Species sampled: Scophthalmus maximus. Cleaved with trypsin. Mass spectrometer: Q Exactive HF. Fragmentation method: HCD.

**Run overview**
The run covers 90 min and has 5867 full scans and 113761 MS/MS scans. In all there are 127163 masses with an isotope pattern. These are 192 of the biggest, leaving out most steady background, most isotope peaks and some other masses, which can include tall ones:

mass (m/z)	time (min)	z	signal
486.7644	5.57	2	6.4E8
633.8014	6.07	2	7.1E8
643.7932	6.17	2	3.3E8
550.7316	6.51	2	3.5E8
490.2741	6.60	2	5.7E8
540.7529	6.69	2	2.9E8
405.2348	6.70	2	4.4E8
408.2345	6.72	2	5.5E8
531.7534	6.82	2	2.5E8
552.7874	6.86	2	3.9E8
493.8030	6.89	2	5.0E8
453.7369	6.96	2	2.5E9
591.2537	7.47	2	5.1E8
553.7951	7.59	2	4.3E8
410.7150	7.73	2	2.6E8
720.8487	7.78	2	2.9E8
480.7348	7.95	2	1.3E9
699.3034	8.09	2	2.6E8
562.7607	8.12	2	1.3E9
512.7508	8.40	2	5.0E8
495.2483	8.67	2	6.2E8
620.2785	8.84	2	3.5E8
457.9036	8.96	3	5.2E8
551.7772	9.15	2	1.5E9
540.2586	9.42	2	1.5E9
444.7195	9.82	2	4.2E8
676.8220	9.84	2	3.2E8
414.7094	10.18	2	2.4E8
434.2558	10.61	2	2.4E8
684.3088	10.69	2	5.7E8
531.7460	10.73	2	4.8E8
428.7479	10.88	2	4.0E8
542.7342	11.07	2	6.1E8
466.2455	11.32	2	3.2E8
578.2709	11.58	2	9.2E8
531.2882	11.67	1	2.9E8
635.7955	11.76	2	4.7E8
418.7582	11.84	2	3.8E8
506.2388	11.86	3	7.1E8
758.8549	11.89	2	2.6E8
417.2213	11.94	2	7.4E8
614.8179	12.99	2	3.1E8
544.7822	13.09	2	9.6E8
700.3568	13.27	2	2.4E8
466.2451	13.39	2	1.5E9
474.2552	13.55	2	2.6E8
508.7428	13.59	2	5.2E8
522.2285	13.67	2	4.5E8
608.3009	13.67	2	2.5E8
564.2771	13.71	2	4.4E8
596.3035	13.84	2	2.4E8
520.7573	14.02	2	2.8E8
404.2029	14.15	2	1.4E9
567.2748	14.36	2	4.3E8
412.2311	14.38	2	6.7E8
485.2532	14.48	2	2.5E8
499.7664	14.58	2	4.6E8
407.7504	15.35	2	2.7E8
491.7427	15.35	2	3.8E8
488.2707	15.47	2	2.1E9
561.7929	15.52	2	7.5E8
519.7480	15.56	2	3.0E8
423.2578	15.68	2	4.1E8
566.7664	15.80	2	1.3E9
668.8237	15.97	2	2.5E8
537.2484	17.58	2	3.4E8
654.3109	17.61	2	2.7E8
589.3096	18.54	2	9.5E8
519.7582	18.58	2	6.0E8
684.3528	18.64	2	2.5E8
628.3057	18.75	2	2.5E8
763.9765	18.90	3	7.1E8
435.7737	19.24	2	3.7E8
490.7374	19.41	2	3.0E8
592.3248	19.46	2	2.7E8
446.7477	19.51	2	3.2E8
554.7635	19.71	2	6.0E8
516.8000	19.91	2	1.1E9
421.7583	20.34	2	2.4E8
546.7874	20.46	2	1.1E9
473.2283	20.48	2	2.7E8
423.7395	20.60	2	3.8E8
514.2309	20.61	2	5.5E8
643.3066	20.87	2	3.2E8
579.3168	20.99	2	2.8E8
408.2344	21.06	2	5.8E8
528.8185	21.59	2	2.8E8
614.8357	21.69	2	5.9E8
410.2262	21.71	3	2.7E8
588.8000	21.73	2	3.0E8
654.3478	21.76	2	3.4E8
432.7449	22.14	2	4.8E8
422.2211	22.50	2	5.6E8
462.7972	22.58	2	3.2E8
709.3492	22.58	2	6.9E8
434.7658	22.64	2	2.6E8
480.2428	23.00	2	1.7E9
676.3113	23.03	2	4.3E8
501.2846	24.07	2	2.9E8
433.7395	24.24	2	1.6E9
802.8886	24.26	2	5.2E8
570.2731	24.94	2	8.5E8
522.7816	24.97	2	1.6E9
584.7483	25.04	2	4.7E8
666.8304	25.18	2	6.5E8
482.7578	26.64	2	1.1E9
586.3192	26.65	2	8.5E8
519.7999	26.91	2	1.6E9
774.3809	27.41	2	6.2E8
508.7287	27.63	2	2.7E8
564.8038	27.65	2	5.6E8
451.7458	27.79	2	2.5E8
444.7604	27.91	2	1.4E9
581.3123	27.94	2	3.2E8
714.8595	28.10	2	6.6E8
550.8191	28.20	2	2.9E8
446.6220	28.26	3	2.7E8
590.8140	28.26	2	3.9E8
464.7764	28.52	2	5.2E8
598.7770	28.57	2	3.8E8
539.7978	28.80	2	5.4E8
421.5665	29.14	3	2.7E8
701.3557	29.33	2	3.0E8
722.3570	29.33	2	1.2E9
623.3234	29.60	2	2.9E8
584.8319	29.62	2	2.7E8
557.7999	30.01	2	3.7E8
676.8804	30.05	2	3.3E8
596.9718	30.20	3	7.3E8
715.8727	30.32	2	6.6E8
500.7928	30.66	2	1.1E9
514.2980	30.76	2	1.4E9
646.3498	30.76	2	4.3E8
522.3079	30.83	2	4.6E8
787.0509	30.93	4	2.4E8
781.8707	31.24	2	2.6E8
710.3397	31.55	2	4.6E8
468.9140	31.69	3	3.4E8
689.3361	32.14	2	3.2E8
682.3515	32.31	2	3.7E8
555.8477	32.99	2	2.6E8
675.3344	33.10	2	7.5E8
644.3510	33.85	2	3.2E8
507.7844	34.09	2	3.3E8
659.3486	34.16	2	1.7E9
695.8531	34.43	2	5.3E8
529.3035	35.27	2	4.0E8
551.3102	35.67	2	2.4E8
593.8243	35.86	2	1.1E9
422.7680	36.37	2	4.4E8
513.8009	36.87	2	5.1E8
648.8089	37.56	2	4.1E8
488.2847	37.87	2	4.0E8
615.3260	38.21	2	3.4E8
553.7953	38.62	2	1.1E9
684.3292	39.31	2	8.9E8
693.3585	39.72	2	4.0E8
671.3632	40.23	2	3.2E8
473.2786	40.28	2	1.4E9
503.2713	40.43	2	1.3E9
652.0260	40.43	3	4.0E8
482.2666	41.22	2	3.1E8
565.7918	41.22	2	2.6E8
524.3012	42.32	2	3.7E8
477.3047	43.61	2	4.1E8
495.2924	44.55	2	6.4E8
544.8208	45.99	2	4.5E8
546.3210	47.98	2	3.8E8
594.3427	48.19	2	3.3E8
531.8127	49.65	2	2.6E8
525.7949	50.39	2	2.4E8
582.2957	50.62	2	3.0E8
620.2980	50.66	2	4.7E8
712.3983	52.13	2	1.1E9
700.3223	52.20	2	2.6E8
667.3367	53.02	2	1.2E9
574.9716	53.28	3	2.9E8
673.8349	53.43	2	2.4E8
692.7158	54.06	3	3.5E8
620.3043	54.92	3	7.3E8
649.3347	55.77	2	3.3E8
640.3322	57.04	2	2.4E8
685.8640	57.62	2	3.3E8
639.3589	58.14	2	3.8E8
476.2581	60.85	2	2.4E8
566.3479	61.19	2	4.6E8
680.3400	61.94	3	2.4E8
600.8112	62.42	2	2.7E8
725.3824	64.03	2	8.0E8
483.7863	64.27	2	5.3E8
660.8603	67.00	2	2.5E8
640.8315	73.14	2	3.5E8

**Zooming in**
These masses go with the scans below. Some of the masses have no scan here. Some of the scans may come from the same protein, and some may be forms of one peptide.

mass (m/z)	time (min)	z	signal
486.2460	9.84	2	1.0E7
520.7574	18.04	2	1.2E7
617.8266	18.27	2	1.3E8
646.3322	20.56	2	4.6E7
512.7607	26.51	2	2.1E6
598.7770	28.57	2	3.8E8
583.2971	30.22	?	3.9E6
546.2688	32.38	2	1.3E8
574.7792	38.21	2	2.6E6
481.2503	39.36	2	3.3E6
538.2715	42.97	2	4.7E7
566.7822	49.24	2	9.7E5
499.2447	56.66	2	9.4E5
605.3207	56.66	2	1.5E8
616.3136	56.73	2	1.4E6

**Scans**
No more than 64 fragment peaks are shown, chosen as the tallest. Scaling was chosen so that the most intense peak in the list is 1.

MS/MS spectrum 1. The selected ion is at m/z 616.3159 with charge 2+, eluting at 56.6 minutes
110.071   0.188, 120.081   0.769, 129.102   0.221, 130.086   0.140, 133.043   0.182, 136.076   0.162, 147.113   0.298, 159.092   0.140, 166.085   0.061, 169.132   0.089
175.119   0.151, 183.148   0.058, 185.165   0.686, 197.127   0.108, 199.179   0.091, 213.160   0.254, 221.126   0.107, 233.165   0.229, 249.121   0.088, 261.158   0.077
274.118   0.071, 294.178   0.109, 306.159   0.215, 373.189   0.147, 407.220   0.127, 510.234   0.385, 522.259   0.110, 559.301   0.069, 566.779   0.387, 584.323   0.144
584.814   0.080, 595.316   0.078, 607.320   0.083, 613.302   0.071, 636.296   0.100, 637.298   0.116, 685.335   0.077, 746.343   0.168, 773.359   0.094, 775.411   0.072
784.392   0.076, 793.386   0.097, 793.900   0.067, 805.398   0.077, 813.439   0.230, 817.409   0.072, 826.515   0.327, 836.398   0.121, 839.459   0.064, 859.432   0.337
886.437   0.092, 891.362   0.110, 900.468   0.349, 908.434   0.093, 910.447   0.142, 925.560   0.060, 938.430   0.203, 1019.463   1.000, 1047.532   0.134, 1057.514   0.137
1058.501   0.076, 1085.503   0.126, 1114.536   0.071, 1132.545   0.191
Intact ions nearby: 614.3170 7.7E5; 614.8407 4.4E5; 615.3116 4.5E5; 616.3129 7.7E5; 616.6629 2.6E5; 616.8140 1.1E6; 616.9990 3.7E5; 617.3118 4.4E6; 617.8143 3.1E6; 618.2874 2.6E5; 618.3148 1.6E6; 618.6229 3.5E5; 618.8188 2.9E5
Peak assignments: y1 = 147.11, y2 = 294.18, y5 = 595.32, y6 = 746.34, y7 = 859.43, y8 = 1019.46, y8²⁺ = 510.23, y9 = 1132.55, y9²⁺ = 566.78, b2 = 213.16, b3 = 373.19, b5 = 637.30, b8 = 938.43, b9 = 1085.50, y1-H2O = 129.10, y1-NH3 = 130.09, y9-H2O = 1114.54, b7-H2O = 773.36, a2 = 185.17, a8 = 910.45, a9 = 1057.51, imm. F = 120.08, imm. C(cam) = 133.04
Top hit: VLC[Carbamidomethyl]IEPGFFK and a sodium ion in place of a proton (+21.982 Da), position not fixed by the fragments [90%]
Protein: Dehydrogenase/reductase 9 (DHRS9, A0A2U9AVC4)

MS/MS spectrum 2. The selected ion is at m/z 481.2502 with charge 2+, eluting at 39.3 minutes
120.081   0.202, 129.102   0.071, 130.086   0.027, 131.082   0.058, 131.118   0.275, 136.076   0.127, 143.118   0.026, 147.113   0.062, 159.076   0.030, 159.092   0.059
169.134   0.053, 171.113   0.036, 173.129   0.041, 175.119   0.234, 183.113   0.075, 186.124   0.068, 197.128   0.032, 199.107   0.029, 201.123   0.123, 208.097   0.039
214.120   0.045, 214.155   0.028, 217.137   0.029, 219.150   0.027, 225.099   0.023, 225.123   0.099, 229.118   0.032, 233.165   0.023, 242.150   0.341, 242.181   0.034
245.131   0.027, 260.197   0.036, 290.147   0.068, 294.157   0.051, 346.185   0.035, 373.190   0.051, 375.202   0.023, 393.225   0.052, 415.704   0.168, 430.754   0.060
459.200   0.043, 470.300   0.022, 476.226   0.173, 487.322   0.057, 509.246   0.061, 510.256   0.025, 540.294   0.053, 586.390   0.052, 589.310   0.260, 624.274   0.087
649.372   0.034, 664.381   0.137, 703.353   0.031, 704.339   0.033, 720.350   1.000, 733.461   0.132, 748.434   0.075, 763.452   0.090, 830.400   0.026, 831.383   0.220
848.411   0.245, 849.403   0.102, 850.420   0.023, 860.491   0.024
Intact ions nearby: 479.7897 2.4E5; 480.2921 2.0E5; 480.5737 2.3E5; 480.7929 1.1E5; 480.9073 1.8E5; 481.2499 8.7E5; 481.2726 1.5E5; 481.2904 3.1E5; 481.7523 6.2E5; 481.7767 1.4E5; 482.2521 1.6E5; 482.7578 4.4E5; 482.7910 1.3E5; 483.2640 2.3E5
Peak assignments: y1 = 175.12, y2 = 290.15, y3 = 476.23, y4 = 589.31, y5 = 720.35, y6 = 848.41, b2 = 242.15, b3 = 373.19, y3-NH3 = 459.20, y6-H2O = 830.40, y6-NH3 = 831.38, y6-H2O²⁺ = 415.70, b2-NH3 = 225.12, a2 = 214.16, internal ML-CO = 217.14, internal ML = 245.13, imm. W = 159.09
Top hit: IQMLWDR [99%]
Protein: Dehydrogenase/reductase 9 (DHRS9, A0A2U9AVC4)

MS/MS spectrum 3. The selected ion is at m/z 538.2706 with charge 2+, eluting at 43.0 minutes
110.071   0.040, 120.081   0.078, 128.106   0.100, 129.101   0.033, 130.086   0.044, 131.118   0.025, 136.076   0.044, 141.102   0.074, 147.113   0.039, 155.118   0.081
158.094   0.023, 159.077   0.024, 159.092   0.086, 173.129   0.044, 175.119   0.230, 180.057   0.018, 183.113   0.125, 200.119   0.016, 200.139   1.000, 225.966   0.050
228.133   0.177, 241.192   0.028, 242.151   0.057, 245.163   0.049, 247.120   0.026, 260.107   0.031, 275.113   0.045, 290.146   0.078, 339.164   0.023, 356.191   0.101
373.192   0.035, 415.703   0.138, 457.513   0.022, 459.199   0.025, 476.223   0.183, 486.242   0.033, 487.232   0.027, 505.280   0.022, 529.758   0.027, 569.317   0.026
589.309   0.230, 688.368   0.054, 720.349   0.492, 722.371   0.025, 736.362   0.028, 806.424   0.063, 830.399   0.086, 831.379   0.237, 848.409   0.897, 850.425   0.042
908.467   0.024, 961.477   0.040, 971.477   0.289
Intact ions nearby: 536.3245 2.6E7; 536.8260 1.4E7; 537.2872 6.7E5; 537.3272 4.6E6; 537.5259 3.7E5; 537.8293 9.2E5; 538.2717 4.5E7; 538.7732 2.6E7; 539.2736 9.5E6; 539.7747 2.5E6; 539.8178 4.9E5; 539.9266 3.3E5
Compared with scan 2, this peptide measures about 114.04 Da heavier. Recurring here: that scan's y1, y2, y3, y4, y5 and y6. Shifted by that mass: scan 2's b2 to 356.19 (b3 here), b3 to 487.23 (b4 here).
Peak assignments: y1 = 175.12, y2 = 290.15, y3 = 476.22, y4 = 589.31, y5 = 720.35, y6 = 848.41, b2 = 228.13, b3 = 356.19, b4 = 487.23, y1-NH3 = 158.09, y3-NH3 = 459.20, y6-H2O = 830.40, y6-NH3 = 831.38, y6-H2O²⁺ = 415.70, b3-NH3 = 339.16, a2 = 200.14, prec-NH3²⁺ = 529.76, internal IQ = 242.15, internal QM = 260.11, internal IQM = 373.19, imm. W = 159.09
Top hit: NIQMLWDR [99%]
Protein: Dehydrogenase/reductase 9 (DHRS9, A0A2U9AVC4)

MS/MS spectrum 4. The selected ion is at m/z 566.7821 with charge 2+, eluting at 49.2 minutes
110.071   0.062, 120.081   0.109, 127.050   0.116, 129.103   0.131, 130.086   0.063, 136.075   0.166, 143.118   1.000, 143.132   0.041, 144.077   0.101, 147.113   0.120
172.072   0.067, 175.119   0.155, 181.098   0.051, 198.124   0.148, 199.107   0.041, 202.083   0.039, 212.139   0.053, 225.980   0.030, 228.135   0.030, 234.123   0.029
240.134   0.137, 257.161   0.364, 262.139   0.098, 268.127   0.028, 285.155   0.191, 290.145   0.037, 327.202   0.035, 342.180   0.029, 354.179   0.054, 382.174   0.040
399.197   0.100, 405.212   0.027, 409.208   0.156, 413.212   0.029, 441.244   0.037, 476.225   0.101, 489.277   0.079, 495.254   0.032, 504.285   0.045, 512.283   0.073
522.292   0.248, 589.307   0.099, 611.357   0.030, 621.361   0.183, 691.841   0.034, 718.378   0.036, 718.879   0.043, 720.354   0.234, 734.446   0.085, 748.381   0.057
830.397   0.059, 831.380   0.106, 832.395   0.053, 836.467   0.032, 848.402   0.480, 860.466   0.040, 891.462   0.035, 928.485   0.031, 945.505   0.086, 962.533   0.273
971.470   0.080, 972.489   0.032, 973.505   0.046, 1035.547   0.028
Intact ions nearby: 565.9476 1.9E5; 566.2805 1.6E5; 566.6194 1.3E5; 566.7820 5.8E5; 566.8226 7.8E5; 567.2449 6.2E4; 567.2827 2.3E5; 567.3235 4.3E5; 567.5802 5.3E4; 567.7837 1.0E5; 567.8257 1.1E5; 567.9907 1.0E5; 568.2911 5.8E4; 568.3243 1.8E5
Compared with scan 3, this peptide measures about 57.02 Da heavier. The peaks in common include that scan's y1, y2, y3, y4, y5 and y6. Moved by the same mass: that scan's b2 to 285.16, b3 to 413.21.
Peak assignments: y1 = 175.12, y2 = 290.15, y3 = 476.23, y4 = 589.31, y5 = 720.35, y6 = 848.40, b1 = 172.07, b2 = 285.16, b3 = 413.21, y6-H2O = 830.40, y6-NH3 = 831.38, b2-NH3 = 268.13, a1 = 144.08, a2 = 257.16
Top hit: [Carbamidomethyl]-NIQMLWDR [80%]; or something unlisted [20%]
Protein: Dehydrogenase/reductase 9 (DHRS9, A0A2U9AVC4), if the peptide is right

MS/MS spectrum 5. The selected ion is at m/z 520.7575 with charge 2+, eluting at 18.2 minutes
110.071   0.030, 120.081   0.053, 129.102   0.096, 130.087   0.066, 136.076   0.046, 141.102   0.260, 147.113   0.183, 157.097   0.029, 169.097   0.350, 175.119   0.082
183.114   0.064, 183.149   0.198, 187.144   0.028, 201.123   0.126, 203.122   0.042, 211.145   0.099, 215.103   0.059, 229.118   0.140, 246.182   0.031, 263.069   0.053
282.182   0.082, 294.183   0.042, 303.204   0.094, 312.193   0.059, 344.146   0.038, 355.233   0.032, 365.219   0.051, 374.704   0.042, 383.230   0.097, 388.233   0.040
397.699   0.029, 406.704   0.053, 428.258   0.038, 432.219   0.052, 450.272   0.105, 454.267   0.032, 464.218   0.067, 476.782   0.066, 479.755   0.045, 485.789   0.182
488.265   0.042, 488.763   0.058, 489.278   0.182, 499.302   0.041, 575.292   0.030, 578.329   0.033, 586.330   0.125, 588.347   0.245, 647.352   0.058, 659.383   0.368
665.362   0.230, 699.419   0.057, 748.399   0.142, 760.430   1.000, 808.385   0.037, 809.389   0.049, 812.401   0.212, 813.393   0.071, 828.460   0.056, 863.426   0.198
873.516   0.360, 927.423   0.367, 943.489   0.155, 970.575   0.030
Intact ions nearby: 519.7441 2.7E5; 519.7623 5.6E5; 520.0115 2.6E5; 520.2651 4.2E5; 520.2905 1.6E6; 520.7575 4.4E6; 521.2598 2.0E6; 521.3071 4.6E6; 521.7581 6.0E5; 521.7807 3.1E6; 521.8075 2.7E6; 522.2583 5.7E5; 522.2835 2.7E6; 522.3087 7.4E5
Peak assignments: y1 = 147.11, y2 = 246.18, y3 = 303.20, y4 = 450.27, y5 = 578.33, y6 = 665.36, y7 = 812.40, y7²⁺ = 406.70, y8 = 927.42, y8²⁺ = 464.22, b2 = 229.12, y1-H2O = 129.10, y1-NH3 = 130.09, y6-H2O = 647.35, y7-CH4SO = 748.40, y7-CH4SO²⁺ = 374.70, y7-H2O²⁺ = 397.70, y8-CH4SO = 863.43, y8-CH4SO²⁺ = 432.22, a2 = 201.12, prec-CH4SO²⁺ = 488.76, imm. F = 120.08
Top hit: LN[Deamidated]M[Oxidation]SQFGVK [99%]
Protein: Dehydrogenase/reductase 9 (DHRS9, A0A2U9AVC4)

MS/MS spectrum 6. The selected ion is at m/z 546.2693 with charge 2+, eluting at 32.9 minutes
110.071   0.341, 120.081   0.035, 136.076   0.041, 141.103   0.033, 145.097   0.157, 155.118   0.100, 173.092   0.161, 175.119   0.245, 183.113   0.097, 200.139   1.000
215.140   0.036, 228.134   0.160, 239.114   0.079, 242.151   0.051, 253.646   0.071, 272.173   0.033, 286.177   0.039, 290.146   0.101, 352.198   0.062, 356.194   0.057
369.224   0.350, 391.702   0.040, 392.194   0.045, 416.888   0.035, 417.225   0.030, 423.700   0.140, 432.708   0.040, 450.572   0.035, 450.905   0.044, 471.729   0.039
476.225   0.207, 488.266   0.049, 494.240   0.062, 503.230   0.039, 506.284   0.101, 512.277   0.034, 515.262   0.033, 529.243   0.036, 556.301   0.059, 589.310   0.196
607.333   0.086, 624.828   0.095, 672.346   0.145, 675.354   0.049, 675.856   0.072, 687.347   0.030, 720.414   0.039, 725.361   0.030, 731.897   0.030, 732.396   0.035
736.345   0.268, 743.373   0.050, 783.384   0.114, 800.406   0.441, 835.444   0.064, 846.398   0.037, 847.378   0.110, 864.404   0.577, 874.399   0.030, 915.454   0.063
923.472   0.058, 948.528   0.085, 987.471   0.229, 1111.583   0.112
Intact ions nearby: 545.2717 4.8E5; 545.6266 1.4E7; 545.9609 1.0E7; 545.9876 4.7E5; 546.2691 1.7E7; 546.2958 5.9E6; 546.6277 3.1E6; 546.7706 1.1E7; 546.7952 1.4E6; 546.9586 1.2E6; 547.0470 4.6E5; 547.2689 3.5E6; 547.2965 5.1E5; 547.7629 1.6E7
Against scan 3, this peptide measures about 16.00 Da heavier. Recurring here: that scan's b2, b3, y1, y2, y3 and y4. Moved by the same mass: that scan's b4 to 503.23, y5 to 736.35, y6 to 864.40.
Peak assignments: y1 = 175.12, y2 = 290.15, y3 = 476.23, y4 = 589.31, y5 = 736.35, y6 = 864.40, y6²⁺ = 432.71, b2 = 228.13, b3 = 356.19, b4 = 503.23, y5-CH4SO = 672.35, y6-CH4SO = 800.41, y6-H2O = 846.40, y6-NH3 = 847.38, y6-H2O²⁺ = 423.70, a2 = 200.14, internal IQ = 242.15
Top hit: NIQM[Oxidation]LWDR [99%]
Protein: Dehydrogenase/reductase 9 (DHRS9, A0A2U9AVC4)
Another precursor seems to contribute: TALTHYLDITHPPR/3 at m/z 545.63, with b2 = 173.09, y2 = 272.17, b3 = 286.18, y3 = 369.22, y4 = 506.28, y5 = 607.33, b6 = 687.35, y6 = 720.41, y7 = 835.44, b8 = 915.45, y8 = 948.53, y9 = 1111.58

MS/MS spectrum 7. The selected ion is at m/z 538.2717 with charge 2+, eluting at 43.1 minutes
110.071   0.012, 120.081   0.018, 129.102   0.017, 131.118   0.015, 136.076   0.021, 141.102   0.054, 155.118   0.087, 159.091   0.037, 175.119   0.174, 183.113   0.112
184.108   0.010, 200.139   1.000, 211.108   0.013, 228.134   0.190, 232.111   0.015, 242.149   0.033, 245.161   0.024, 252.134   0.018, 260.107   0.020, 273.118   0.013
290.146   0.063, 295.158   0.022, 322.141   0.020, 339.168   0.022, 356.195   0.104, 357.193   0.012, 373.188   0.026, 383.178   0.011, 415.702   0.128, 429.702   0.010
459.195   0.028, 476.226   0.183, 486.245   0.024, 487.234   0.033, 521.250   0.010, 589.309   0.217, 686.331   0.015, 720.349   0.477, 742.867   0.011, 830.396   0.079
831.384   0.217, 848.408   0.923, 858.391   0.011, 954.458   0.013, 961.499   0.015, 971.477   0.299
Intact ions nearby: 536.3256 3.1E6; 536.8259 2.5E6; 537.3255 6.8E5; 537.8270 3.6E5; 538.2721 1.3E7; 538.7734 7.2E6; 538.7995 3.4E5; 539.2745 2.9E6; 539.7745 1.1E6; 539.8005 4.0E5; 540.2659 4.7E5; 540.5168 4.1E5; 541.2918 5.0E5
Same precursor as scan 3 and at about the same time. The peaks in common include scan 3's b3, b4, y1, y2, y3, y4, y5 and y6.
Peak assignments: y1 = 175.12, y2 = 290.15, y3 = 476.23, y4 = 589.31, y4²⁺ = 295.16, y5 = 720.35, y6 = 848.41, y7 = 961.50, b2 = 228.13, b3 = 356.20, b4 = 487.23, y2-NH3 = 273.12, y3-NH3 = 459.20, y6-H2O = 830.40, y6-NH3 = 831.38, y6-H2O²⁺ = 415.70, b2-NH3 = 211.11, b3-NH3 = 339.17, a2 = 200.14, internal QM-CO = 232.11, internal IQ = 242.15, internal QM = 260.11, internal IQM = 373.19, imm. W = 159.09
Top hit: NIQMLWDR [99%]
Protein: Dehydrogenase/reductase 9 (DHRS9, A0A2U9AVC4)

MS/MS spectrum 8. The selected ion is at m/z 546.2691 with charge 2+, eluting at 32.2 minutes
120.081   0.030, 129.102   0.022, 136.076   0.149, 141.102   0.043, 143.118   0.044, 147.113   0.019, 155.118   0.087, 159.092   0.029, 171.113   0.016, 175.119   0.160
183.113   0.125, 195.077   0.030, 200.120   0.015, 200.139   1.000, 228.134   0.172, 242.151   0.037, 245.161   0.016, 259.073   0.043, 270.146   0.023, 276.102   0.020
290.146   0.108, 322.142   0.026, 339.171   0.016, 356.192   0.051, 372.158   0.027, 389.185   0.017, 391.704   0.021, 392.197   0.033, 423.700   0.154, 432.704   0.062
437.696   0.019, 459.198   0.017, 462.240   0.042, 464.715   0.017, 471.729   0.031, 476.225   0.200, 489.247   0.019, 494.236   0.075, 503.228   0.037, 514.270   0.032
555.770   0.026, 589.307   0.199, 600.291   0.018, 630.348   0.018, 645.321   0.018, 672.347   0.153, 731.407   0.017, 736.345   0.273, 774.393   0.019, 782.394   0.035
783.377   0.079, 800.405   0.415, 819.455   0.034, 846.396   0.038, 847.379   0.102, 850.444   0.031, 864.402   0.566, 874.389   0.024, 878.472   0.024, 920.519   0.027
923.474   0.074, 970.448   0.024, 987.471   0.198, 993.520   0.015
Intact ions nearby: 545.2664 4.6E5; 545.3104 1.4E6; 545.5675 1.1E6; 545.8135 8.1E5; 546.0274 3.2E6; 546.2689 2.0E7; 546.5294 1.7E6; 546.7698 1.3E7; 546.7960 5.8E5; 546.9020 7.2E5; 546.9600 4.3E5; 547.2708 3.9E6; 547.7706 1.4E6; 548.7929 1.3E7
Same precursor as scan 6. Recurring here: that scan's b4, y1, y2, y3, y4, y5, y6 and y6²⁺.
Peak assignments: y1 = 175.12, y2 = 290.15, y3 = 476.23, y4 = 589.31, y5 = 736.35, y6 = 864.40, y6²⁺ = 432.70, y7²⁺ = 489.25, b2 = 228.13, b3 = 356.19, b4 = 503.23, y3-NH3 = 459.20, y5-CH4SO = 672.35, y6-CH4SO = 800.41, y6-H2O = 846.40, y6-NH3 = 847.38, y6-H2O²⁺ = 423.70, a2 = 200.14, prec-CH4SO²⁺ = 514.27, internal IQ = 242.15, internal QM[Oxidation] = 276.10, internal IQM[Oxidation] = 389.19, imm. W = 159.09
Top hit: NIQM[Oxidation]LWDR [99%]
Protein: Dehydrogenase/reductase 9 (DHRS9, A0A2U9AVC4)

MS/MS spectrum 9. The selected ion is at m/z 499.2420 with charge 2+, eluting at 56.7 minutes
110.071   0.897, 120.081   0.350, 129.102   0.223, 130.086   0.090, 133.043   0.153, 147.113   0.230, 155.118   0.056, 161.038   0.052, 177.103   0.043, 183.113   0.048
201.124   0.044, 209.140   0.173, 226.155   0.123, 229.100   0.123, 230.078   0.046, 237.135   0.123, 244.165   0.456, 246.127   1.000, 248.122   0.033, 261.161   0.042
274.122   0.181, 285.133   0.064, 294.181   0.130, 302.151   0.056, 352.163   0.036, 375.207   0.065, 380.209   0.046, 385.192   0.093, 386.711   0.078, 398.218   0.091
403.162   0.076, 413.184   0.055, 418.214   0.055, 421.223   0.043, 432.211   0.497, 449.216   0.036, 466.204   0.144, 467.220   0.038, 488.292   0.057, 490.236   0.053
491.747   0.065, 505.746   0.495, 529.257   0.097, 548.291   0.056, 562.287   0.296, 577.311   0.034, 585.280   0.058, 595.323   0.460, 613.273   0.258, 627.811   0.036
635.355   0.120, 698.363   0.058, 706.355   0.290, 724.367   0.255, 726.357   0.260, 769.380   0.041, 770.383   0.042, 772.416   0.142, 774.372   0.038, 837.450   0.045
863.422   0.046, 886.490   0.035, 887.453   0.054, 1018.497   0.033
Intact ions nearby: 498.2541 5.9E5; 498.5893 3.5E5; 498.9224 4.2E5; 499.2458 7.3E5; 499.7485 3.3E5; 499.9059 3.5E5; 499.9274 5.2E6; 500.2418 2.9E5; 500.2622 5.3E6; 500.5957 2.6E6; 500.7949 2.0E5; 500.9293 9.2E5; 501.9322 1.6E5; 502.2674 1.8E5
Compared with scan 1, this peptide measures about 234.15 Da lighter. Shared peaks include that scan's y1, y2 and y5.
Peak assignments: y1 = 147.11, y2 = 294.18, y5 = 595.32, y6 = 724.37, y7 = 837.45, b2 = 274.12, b3 = 403.16, y1-H2O = 129.10, y1-NH3 = 130.09, y6-H2O = 706.36, a1 = 133.04, a2 = 246.13, prec-H2O²⁺ = 490.24, internal PGF = 302.15, internal GFF = 352.16, internal PGFF = 449.22, imm. F = 120.08
Top hit: C[Carbamidomethyl]IEPGFFK [99%]
Protein: Dehydrogenase/reductase 9 (DHRS9, A0A2U9AVC4)

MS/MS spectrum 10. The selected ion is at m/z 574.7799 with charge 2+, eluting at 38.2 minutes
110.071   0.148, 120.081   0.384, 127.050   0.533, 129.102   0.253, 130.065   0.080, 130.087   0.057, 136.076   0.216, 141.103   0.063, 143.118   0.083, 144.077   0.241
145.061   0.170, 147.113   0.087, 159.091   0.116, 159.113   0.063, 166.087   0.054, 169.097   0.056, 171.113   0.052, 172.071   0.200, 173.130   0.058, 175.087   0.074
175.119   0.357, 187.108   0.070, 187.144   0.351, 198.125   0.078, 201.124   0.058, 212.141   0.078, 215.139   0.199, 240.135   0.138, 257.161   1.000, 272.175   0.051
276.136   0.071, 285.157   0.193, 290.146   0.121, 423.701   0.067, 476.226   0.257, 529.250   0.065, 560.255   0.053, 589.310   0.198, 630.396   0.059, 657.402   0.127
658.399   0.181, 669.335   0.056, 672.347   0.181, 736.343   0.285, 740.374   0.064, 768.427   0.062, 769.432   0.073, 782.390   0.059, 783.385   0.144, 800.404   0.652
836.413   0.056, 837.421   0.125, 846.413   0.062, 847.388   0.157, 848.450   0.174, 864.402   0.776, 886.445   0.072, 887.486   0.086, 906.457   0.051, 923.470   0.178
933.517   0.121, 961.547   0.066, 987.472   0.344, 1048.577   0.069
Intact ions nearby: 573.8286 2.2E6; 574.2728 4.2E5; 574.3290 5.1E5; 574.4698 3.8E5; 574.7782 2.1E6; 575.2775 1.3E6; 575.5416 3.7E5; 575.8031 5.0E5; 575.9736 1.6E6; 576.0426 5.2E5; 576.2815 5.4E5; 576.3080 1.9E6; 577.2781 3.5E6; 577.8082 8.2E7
Compared with scan 6, this peptide measures about 57.02 Da heavier. Shared peaks include that scan's y1, y2, y3, y4, y5 and y6. Shifted by that mass: that scan's b2 to 285.16, b4 to 560.26.
Peak assignments: y1 = 175.12, y2 = 290.15, y3 = 476.23, y4 = 589.31, y5 = 736.34, y6 = 864.40, b1 = 172.07, b2 = 285.16, b4 = 560.26, y5-CH4SO = 672.35, y6-CH4SO = 800.40, y6-H2O²⁺ = 423.70, a1 = 144.08, a2 = 257.16, imm. W = 159.09
Top hit: [Carbamidomethyl]-NIQM[Oxidation]LWDR [90%]
Protein: Dehydrogenase/reductase 9 (DHRS9, A0A2U9AVC4)

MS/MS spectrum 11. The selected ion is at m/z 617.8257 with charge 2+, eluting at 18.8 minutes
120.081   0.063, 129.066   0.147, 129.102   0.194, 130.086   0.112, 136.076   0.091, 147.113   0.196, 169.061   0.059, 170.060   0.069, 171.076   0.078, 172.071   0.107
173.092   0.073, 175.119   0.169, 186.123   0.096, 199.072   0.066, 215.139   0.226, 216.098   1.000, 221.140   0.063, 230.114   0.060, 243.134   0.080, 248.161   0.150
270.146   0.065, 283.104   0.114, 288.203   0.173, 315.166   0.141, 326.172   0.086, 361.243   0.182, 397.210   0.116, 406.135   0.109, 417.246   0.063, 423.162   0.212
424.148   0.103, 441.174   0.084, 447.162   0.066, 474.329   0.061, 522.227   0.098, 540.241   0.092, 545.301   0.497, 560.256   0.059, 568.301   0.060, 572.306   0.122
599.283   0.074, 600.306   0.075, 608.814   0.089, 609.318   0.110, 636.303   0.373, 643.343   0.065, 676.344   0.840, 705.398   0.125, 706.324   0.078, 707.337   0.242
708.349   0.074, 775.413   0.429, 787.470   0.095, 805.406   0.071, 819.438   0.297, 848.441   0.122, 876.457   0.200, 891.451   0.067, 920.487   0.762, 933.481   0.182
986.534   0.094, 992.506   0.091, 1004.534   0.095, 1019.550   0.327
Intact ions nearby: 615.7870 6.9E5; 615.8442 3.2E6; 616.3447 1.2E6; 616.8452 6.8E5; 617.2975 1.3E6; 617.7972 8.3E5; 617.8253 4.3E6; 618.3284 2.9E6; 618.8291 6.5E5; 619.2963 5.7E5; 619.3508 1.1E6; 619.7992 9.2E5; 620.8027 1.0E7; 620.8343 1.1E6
Peak assignments: y1 = 147.11, y2 = 248.16, y3 = 361.24, y4 = 474.33, y6 = 705.40, y7 = 819.44, y8 = 920.49, y9 = 1019.55, b2 = 216.10, b3 = 315.17, y1-H2O = 129.10, y1-NH3 = 130.09, b2-NH3 = 199.07, prec-NH3²⁺ = 609.32, internal TNC[Carbamidomethyl]A = 447.16
Top hit: TNVTNC[Carbamidomethyl]AILTK [99%]
Protein: Dehydrogenase/reductase 9 (DHRS9, A0A2U9AVC4)

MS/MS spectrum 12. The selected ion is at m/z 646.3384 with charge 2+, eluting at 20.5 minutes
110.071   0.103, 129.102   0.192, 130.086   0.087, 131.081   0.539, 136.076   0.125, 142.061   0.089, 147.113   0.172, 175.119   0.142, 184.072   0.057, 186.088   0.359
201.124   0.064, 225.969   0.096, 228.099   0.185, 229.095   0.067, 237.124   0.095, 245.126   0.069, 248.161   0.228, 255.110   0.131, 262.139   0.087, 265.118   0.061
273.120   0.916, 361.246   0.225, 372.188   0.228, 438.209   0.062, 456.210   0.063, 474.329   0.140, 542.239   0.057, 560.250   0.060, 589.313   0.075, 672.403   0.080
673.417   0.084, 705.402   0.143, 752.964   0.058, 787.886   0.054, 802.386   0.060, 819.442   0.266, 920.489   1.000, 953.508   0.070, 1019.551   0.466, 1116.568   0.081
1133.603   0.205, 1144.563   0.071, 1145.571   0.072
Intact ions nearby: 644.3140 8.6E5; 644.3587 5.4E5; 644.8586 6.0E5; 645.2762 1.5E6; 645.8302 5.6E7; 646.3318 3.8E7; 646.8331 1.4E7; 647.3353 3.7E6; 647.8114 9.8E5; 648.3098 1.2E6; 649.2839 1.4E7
Relative to scan 11, the neutral mass is about 57.03 Da heavier. Shared peaks include that scan's y1, y2, y3, y4, y6, y7, y8 and y9. Moved by the same mass: that scan's b2 to 273.12, b3 to 372.19.
Peak assignments: y1 = 147.11, y2 = 248.16, y3 = 361.25, y4 = 474.33, y6 = 705.40, y7 = 819.44, y8 = 920.49, y9 = 1019.55, y10 = 1133.60, b2 = 273.12, b3 = 372.19, b10 = 1145.57, y1-H2O = 129.10, y1-NH3 = 130.09, y10-NH3 = 1116.57, b2-H2O = 255.11, b4-NH3 = 456.21, a1 = 131.08, a2 = 245.13, internal VT = 201.12
Top hit: [Carbamidomethyl]-TNVTNC[Carbamidomethyl]AILTK [85%]; or something unlisted [15%]
Protein: Dehydrogenase/reductase 9 (DHRS9, A0A2U9AVC4)

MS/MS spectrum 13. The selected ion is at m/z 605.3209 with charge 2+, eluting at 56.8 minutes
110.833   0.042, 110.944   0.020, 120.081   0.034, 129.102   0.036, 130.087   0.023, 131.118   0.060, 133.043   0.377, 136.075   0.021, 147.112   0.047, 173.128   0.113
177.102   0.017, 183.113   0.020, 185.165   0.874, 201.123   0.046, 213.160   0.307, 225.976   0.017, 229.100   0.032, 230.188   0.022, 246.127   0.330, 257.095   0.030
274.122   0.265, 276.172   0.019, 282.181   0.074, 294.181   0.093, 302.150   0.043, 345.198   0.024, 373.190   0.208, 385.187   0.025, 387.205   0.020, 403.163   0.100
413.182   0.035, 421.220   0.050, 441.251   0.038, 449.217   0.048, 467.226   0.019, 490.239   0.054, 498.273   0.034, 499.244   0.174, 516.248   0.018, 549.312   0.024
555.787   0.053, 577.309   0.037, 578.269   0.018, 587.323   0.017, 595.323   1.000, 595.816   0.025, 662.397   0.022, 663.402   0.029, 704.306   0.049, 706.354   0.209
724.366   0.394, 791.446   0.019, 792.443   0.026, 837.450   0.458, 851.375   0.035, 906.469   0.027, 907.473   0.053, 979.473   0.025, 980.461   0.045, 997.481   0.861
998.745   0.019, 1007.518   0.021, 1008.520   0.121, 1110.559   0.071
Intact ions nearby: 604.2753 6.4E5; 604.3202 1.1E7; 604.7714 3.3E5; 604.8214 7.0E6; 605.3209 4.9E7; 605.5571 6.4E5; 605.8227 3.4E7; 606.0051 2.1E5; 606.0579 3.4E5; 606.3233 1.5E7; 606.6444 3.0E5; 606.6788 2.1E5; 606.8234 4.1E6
Relative to scan 1, this peptide measures about 21.99 Da lighter. Shared peaks include scan 1's b2, b3, y1, y2 and y5. Moved by the same mass, divided by the ion's charge: that scan's y6 to 724.37, y7 to 837.45, y8 to 997.48, y8²⁺ to 499.24, y9 to 1110.56.
Peak assignments: y1 = 147.11, y2 = 294.18, y3 = 441.25, y4 = 498.27, y5 = 595.32, y6 = 724.37, y7 = 837.45, y8 = 997.48, y8²⁺ = 499.24, y9 = 1110.56, y9²⁺ = 555.79, b2 = 213.16, b3 = 373.19, y1-H2O = 129.10, y1-NH3 = 130.09, y2-H2O = 276.17, y6-H2O = 706.35, y8-H2O = 979.47, y8-NH3 = 980.46, y8-H2O²⁺ = 490.24, a2 = 185.17, a3 = 345.20, internal LC[Carbamidomethyl]-CO = 246.13, internal LC[Carbamidomethyl] = 274.12, internal PGF = 302.15, internal LC[Carbamidomethyl]I = 387.21, internal C[Carbamidomethyl]IE = 403.16, internal PGFF = 449.22, internal LC[Carbamidomethyl]IE = 516.25, imm. F = 120.08, imm. C(cam) = 133.04
Top hit: VLC[Carbamidomethyl]IEPGFFK [99%]
Protein: Dehydrogenase/reductase 9 (DHRS9, A0A2U9AVC4)

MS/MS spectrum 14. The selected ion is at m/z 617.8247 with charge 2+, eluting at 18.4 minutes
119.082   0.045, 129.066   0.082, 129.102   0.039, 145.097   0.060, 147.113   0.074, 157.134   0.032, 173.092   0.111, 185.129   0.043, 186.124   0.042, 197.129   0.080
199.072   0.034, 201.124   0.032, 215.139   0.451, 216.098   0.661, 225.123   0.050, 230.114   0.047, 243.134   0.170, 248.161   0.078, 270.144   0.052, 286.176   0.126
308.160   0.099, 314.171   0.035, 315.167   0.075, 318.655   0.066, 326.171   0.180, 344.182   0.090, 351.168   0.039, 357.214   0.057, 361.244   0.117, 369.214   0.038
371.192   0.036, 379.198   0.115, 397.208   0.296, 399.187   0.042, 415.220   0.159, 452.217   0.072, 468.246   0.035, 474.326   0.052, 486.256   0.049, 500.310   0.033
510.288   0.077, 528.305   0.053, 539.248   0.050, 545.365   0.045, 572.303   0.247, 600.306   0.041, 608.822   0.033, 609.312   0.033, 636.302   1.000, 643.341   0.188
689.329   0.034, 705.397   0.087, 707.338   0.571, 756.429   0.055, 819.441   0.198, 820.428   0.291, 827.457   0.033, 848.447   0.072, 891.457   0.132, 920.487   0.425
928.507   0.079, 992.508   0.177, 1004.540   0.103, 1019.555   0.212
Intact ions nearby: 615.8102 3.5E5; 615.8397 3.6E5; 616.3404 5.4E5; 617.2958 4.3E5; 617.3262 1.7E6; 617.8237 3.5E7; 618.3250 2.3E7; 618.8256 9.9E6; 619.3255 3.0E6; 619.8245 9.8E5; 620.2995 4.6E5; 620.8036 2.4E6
The same precursor as scan 11 and at about the same time. Recurring here: scan 11's y1, y2, y3, y4, y6, y7, y8 and y9.
Peak assignments: y1 = 147.11, y2 = 248.16, y3 = 361.24, y4 = 474.33, y5 = 545.37, y6 = 705.40, y7 = 819.44, y8 = 920.49, y9 = 1019.56, b2 = 216.10, b3 = 315.17, y1-H2O = 129.10, b2-NH3 = 199.07, b4-NH3 = 399.19, prec-H2O²⁺ = 608.82, prec-NH3²⁺ = 609.31
Top hit: TNVTNC[Carbamidomethyl]AILTK [99%]
Protein: Dehydrogenase/reductase 9 (DHRS9, A0A2U9AVC4)

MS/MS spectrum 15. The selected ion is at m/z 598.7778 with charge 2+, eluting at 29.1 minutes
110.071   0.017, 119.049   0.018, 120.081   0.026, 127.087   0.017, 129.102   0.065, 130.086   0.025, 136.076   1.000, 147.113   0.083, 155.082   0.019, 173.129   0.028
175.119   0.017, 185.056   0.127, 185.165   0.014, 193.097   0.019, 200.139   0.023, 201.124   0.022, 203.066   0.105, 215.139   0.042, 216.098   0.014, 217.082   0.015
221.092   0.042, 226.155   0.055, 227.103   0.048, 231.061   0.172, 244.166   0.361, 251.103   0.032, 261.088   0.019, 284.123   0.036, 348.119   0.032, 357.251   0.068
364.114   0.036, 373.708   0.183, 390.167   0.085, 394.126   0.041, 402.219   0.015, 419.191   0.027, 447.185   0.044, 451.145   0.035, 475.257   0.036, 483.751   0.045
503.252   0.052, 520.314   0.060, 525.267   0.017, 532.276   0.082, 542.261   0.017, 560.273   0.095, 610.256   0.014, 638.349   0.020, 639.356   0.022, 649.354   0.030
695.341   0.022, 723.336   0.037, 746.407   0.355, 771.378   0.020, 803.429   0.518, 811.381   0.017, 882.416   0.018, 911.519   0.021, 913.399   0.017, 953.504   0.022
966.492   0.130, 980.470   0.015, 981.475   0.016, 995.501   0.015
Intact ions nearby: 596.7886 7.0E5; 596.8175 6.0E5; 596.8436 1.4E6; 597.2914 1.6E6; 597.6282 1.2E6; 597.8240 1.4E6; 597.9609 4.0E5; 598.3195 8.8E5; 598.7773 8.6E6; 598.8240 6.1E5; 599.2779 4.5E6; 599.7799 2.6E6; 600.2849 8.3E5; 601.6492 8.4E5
Peak assignments: y1 = 147.11, y2 = 244.17, y3 = 357.25, y4 = 520.31, y5 = 649.35, y6 = 746.41, y6²⁺ = 373.71, y7 = 803.43, y7²⁺ = 402.22, y8 = 966.49, y8²⁺ = 483.75, b2 = 231.06, b3 = 394.13, b4 = 451.15, y1-H2O = 129.10, y1-NH3 = 130.09, y2-H2O = 226.16, a2 = 203.07, internal GP-CO = 127.09, internal GP = 155.08, internal YG-CO = 193.10, internal YG = 221.09, internal PE = 227.10, internal GPE = 284.12, internal PEY = 390.17, internal YGPE = 447.19, internal PEYL = 503.25, imm. Y = 136.08
Top hit: DDYGPEYLPK [99%]
Protein: Dehydrogenase/reductase 9 (DHRS9, A0A2U9AVC4)

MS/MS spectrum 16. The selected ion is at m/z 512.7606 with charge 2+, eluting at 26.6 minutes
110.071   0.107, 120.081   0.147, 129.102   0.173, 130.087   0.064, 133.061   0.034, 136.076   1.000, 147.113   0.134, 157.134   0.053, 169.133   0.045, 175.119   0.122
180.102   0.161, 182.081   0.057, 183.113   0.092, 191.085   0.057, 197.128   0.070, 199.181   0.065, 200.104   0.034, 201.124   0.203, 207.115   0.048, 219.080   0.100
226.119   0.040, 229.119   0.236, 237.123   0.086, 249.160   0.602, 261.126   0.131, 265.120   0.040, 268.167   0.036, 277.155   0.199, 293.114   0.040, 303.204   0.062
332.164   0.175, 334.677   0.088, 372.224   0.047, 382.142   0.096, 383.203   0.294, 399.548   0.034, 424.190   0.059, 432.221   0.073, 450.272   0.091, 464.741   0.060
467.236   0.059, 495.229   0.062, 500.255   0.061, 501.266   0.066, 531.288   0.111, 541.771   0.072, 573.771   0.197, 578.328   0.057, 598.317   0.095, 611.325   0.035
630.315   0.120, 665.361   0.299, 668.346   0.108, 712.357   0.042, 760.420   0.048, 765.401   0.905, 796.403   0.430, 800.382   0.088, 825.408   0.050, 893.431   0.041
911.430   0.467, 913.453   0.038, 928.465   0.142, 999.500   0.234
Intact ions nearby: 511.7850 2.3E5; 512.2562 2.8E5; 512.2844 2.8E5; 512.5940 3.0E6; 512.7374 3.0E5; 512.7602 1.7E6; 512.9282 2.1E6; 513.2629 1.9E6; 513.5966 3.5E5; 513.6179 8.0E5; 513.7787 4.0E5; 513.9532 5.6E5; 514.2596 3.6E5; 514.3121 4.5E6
Compared with scan 5, this peptide measures about 15.99 Da lighter. Shared peaks include that scan's b2, y1, y3, y4, y5 and y6. Moved by the same mass: that scan's y7 to 796.40, y8 to 911.43.
Peak assignments: y1 = 147.11, y3 = 303.20, y4 = 450.27, y5 = 578.33, y6 = 665.36, y7 = 796.40, y8 = 911.43, b2 = 229.12, y1-H2O = 129.10, y1-NH3 = 130.09, a2 = 201.12, a3 = 332.16, internal QFGV = 432.22, imm. F = 120.08
Top hit: LN[Deamidated]MSQFGVK [99%]
Protein: Dehydrogenase/reductase 9 (DHRS9, A0A2U9AVC4)

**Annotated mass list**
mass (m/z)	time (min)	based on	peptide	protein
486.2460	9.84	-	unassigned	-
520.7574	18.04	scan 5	LN[Deamidated]M[Oxidation]SQFGVK	DHRS9
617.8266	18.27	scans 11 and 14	TNVTNC[Carbamidomethyl]AILTK	DHRS9
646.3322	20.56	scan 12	[Carbamidomethyl]-TNVTNC[Carbamidomethyl]AILTK	DHRS9
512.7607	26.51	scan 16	LN[Deamidated]MSQFGVK	DHRS9
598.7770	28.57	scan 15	DDYGPEYLPK	DHRS9
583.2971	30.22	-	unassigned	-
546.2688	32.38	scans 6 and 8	NIQM[Oxidation]LWDR	DHRS9
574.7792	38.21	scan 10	[Carbamidomethyl]-NIQM[Oxidation]LWDR	DHRS9
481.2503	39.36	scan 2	IQMLWDR	DHRS9
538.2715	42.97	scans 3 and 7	NIQMLWDR	DHRS9
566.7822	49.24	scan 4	[Carbamidomethyl]-NIQMLWDR (uncertain)	DHRS9, if the peptide is right
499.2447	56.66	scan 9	C[Carbamidomethyl]IEPGFFK	DHRS9
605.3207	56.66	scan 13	VLC[Carbamidomethyl]IEPGFFK	DHRS9
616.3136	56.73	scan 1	VLC[Carbamidomethyl]IEPGFFK with a sodium ion in place of a proton (+21.982 Da); the site is not settled	DHRS9

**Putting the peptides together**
- Scans 1, 2, 3, 5, 6, 7, 8, 9, 10, 11, 12, 13, 14, 15 and 16: 7 peptides of Dehydrogenase/reductase 9 (DHRS9, A0A2U9AVC4). These scans cover residues 192-229 and 236-245 of its 318 residues. Scan 4 may belong here too.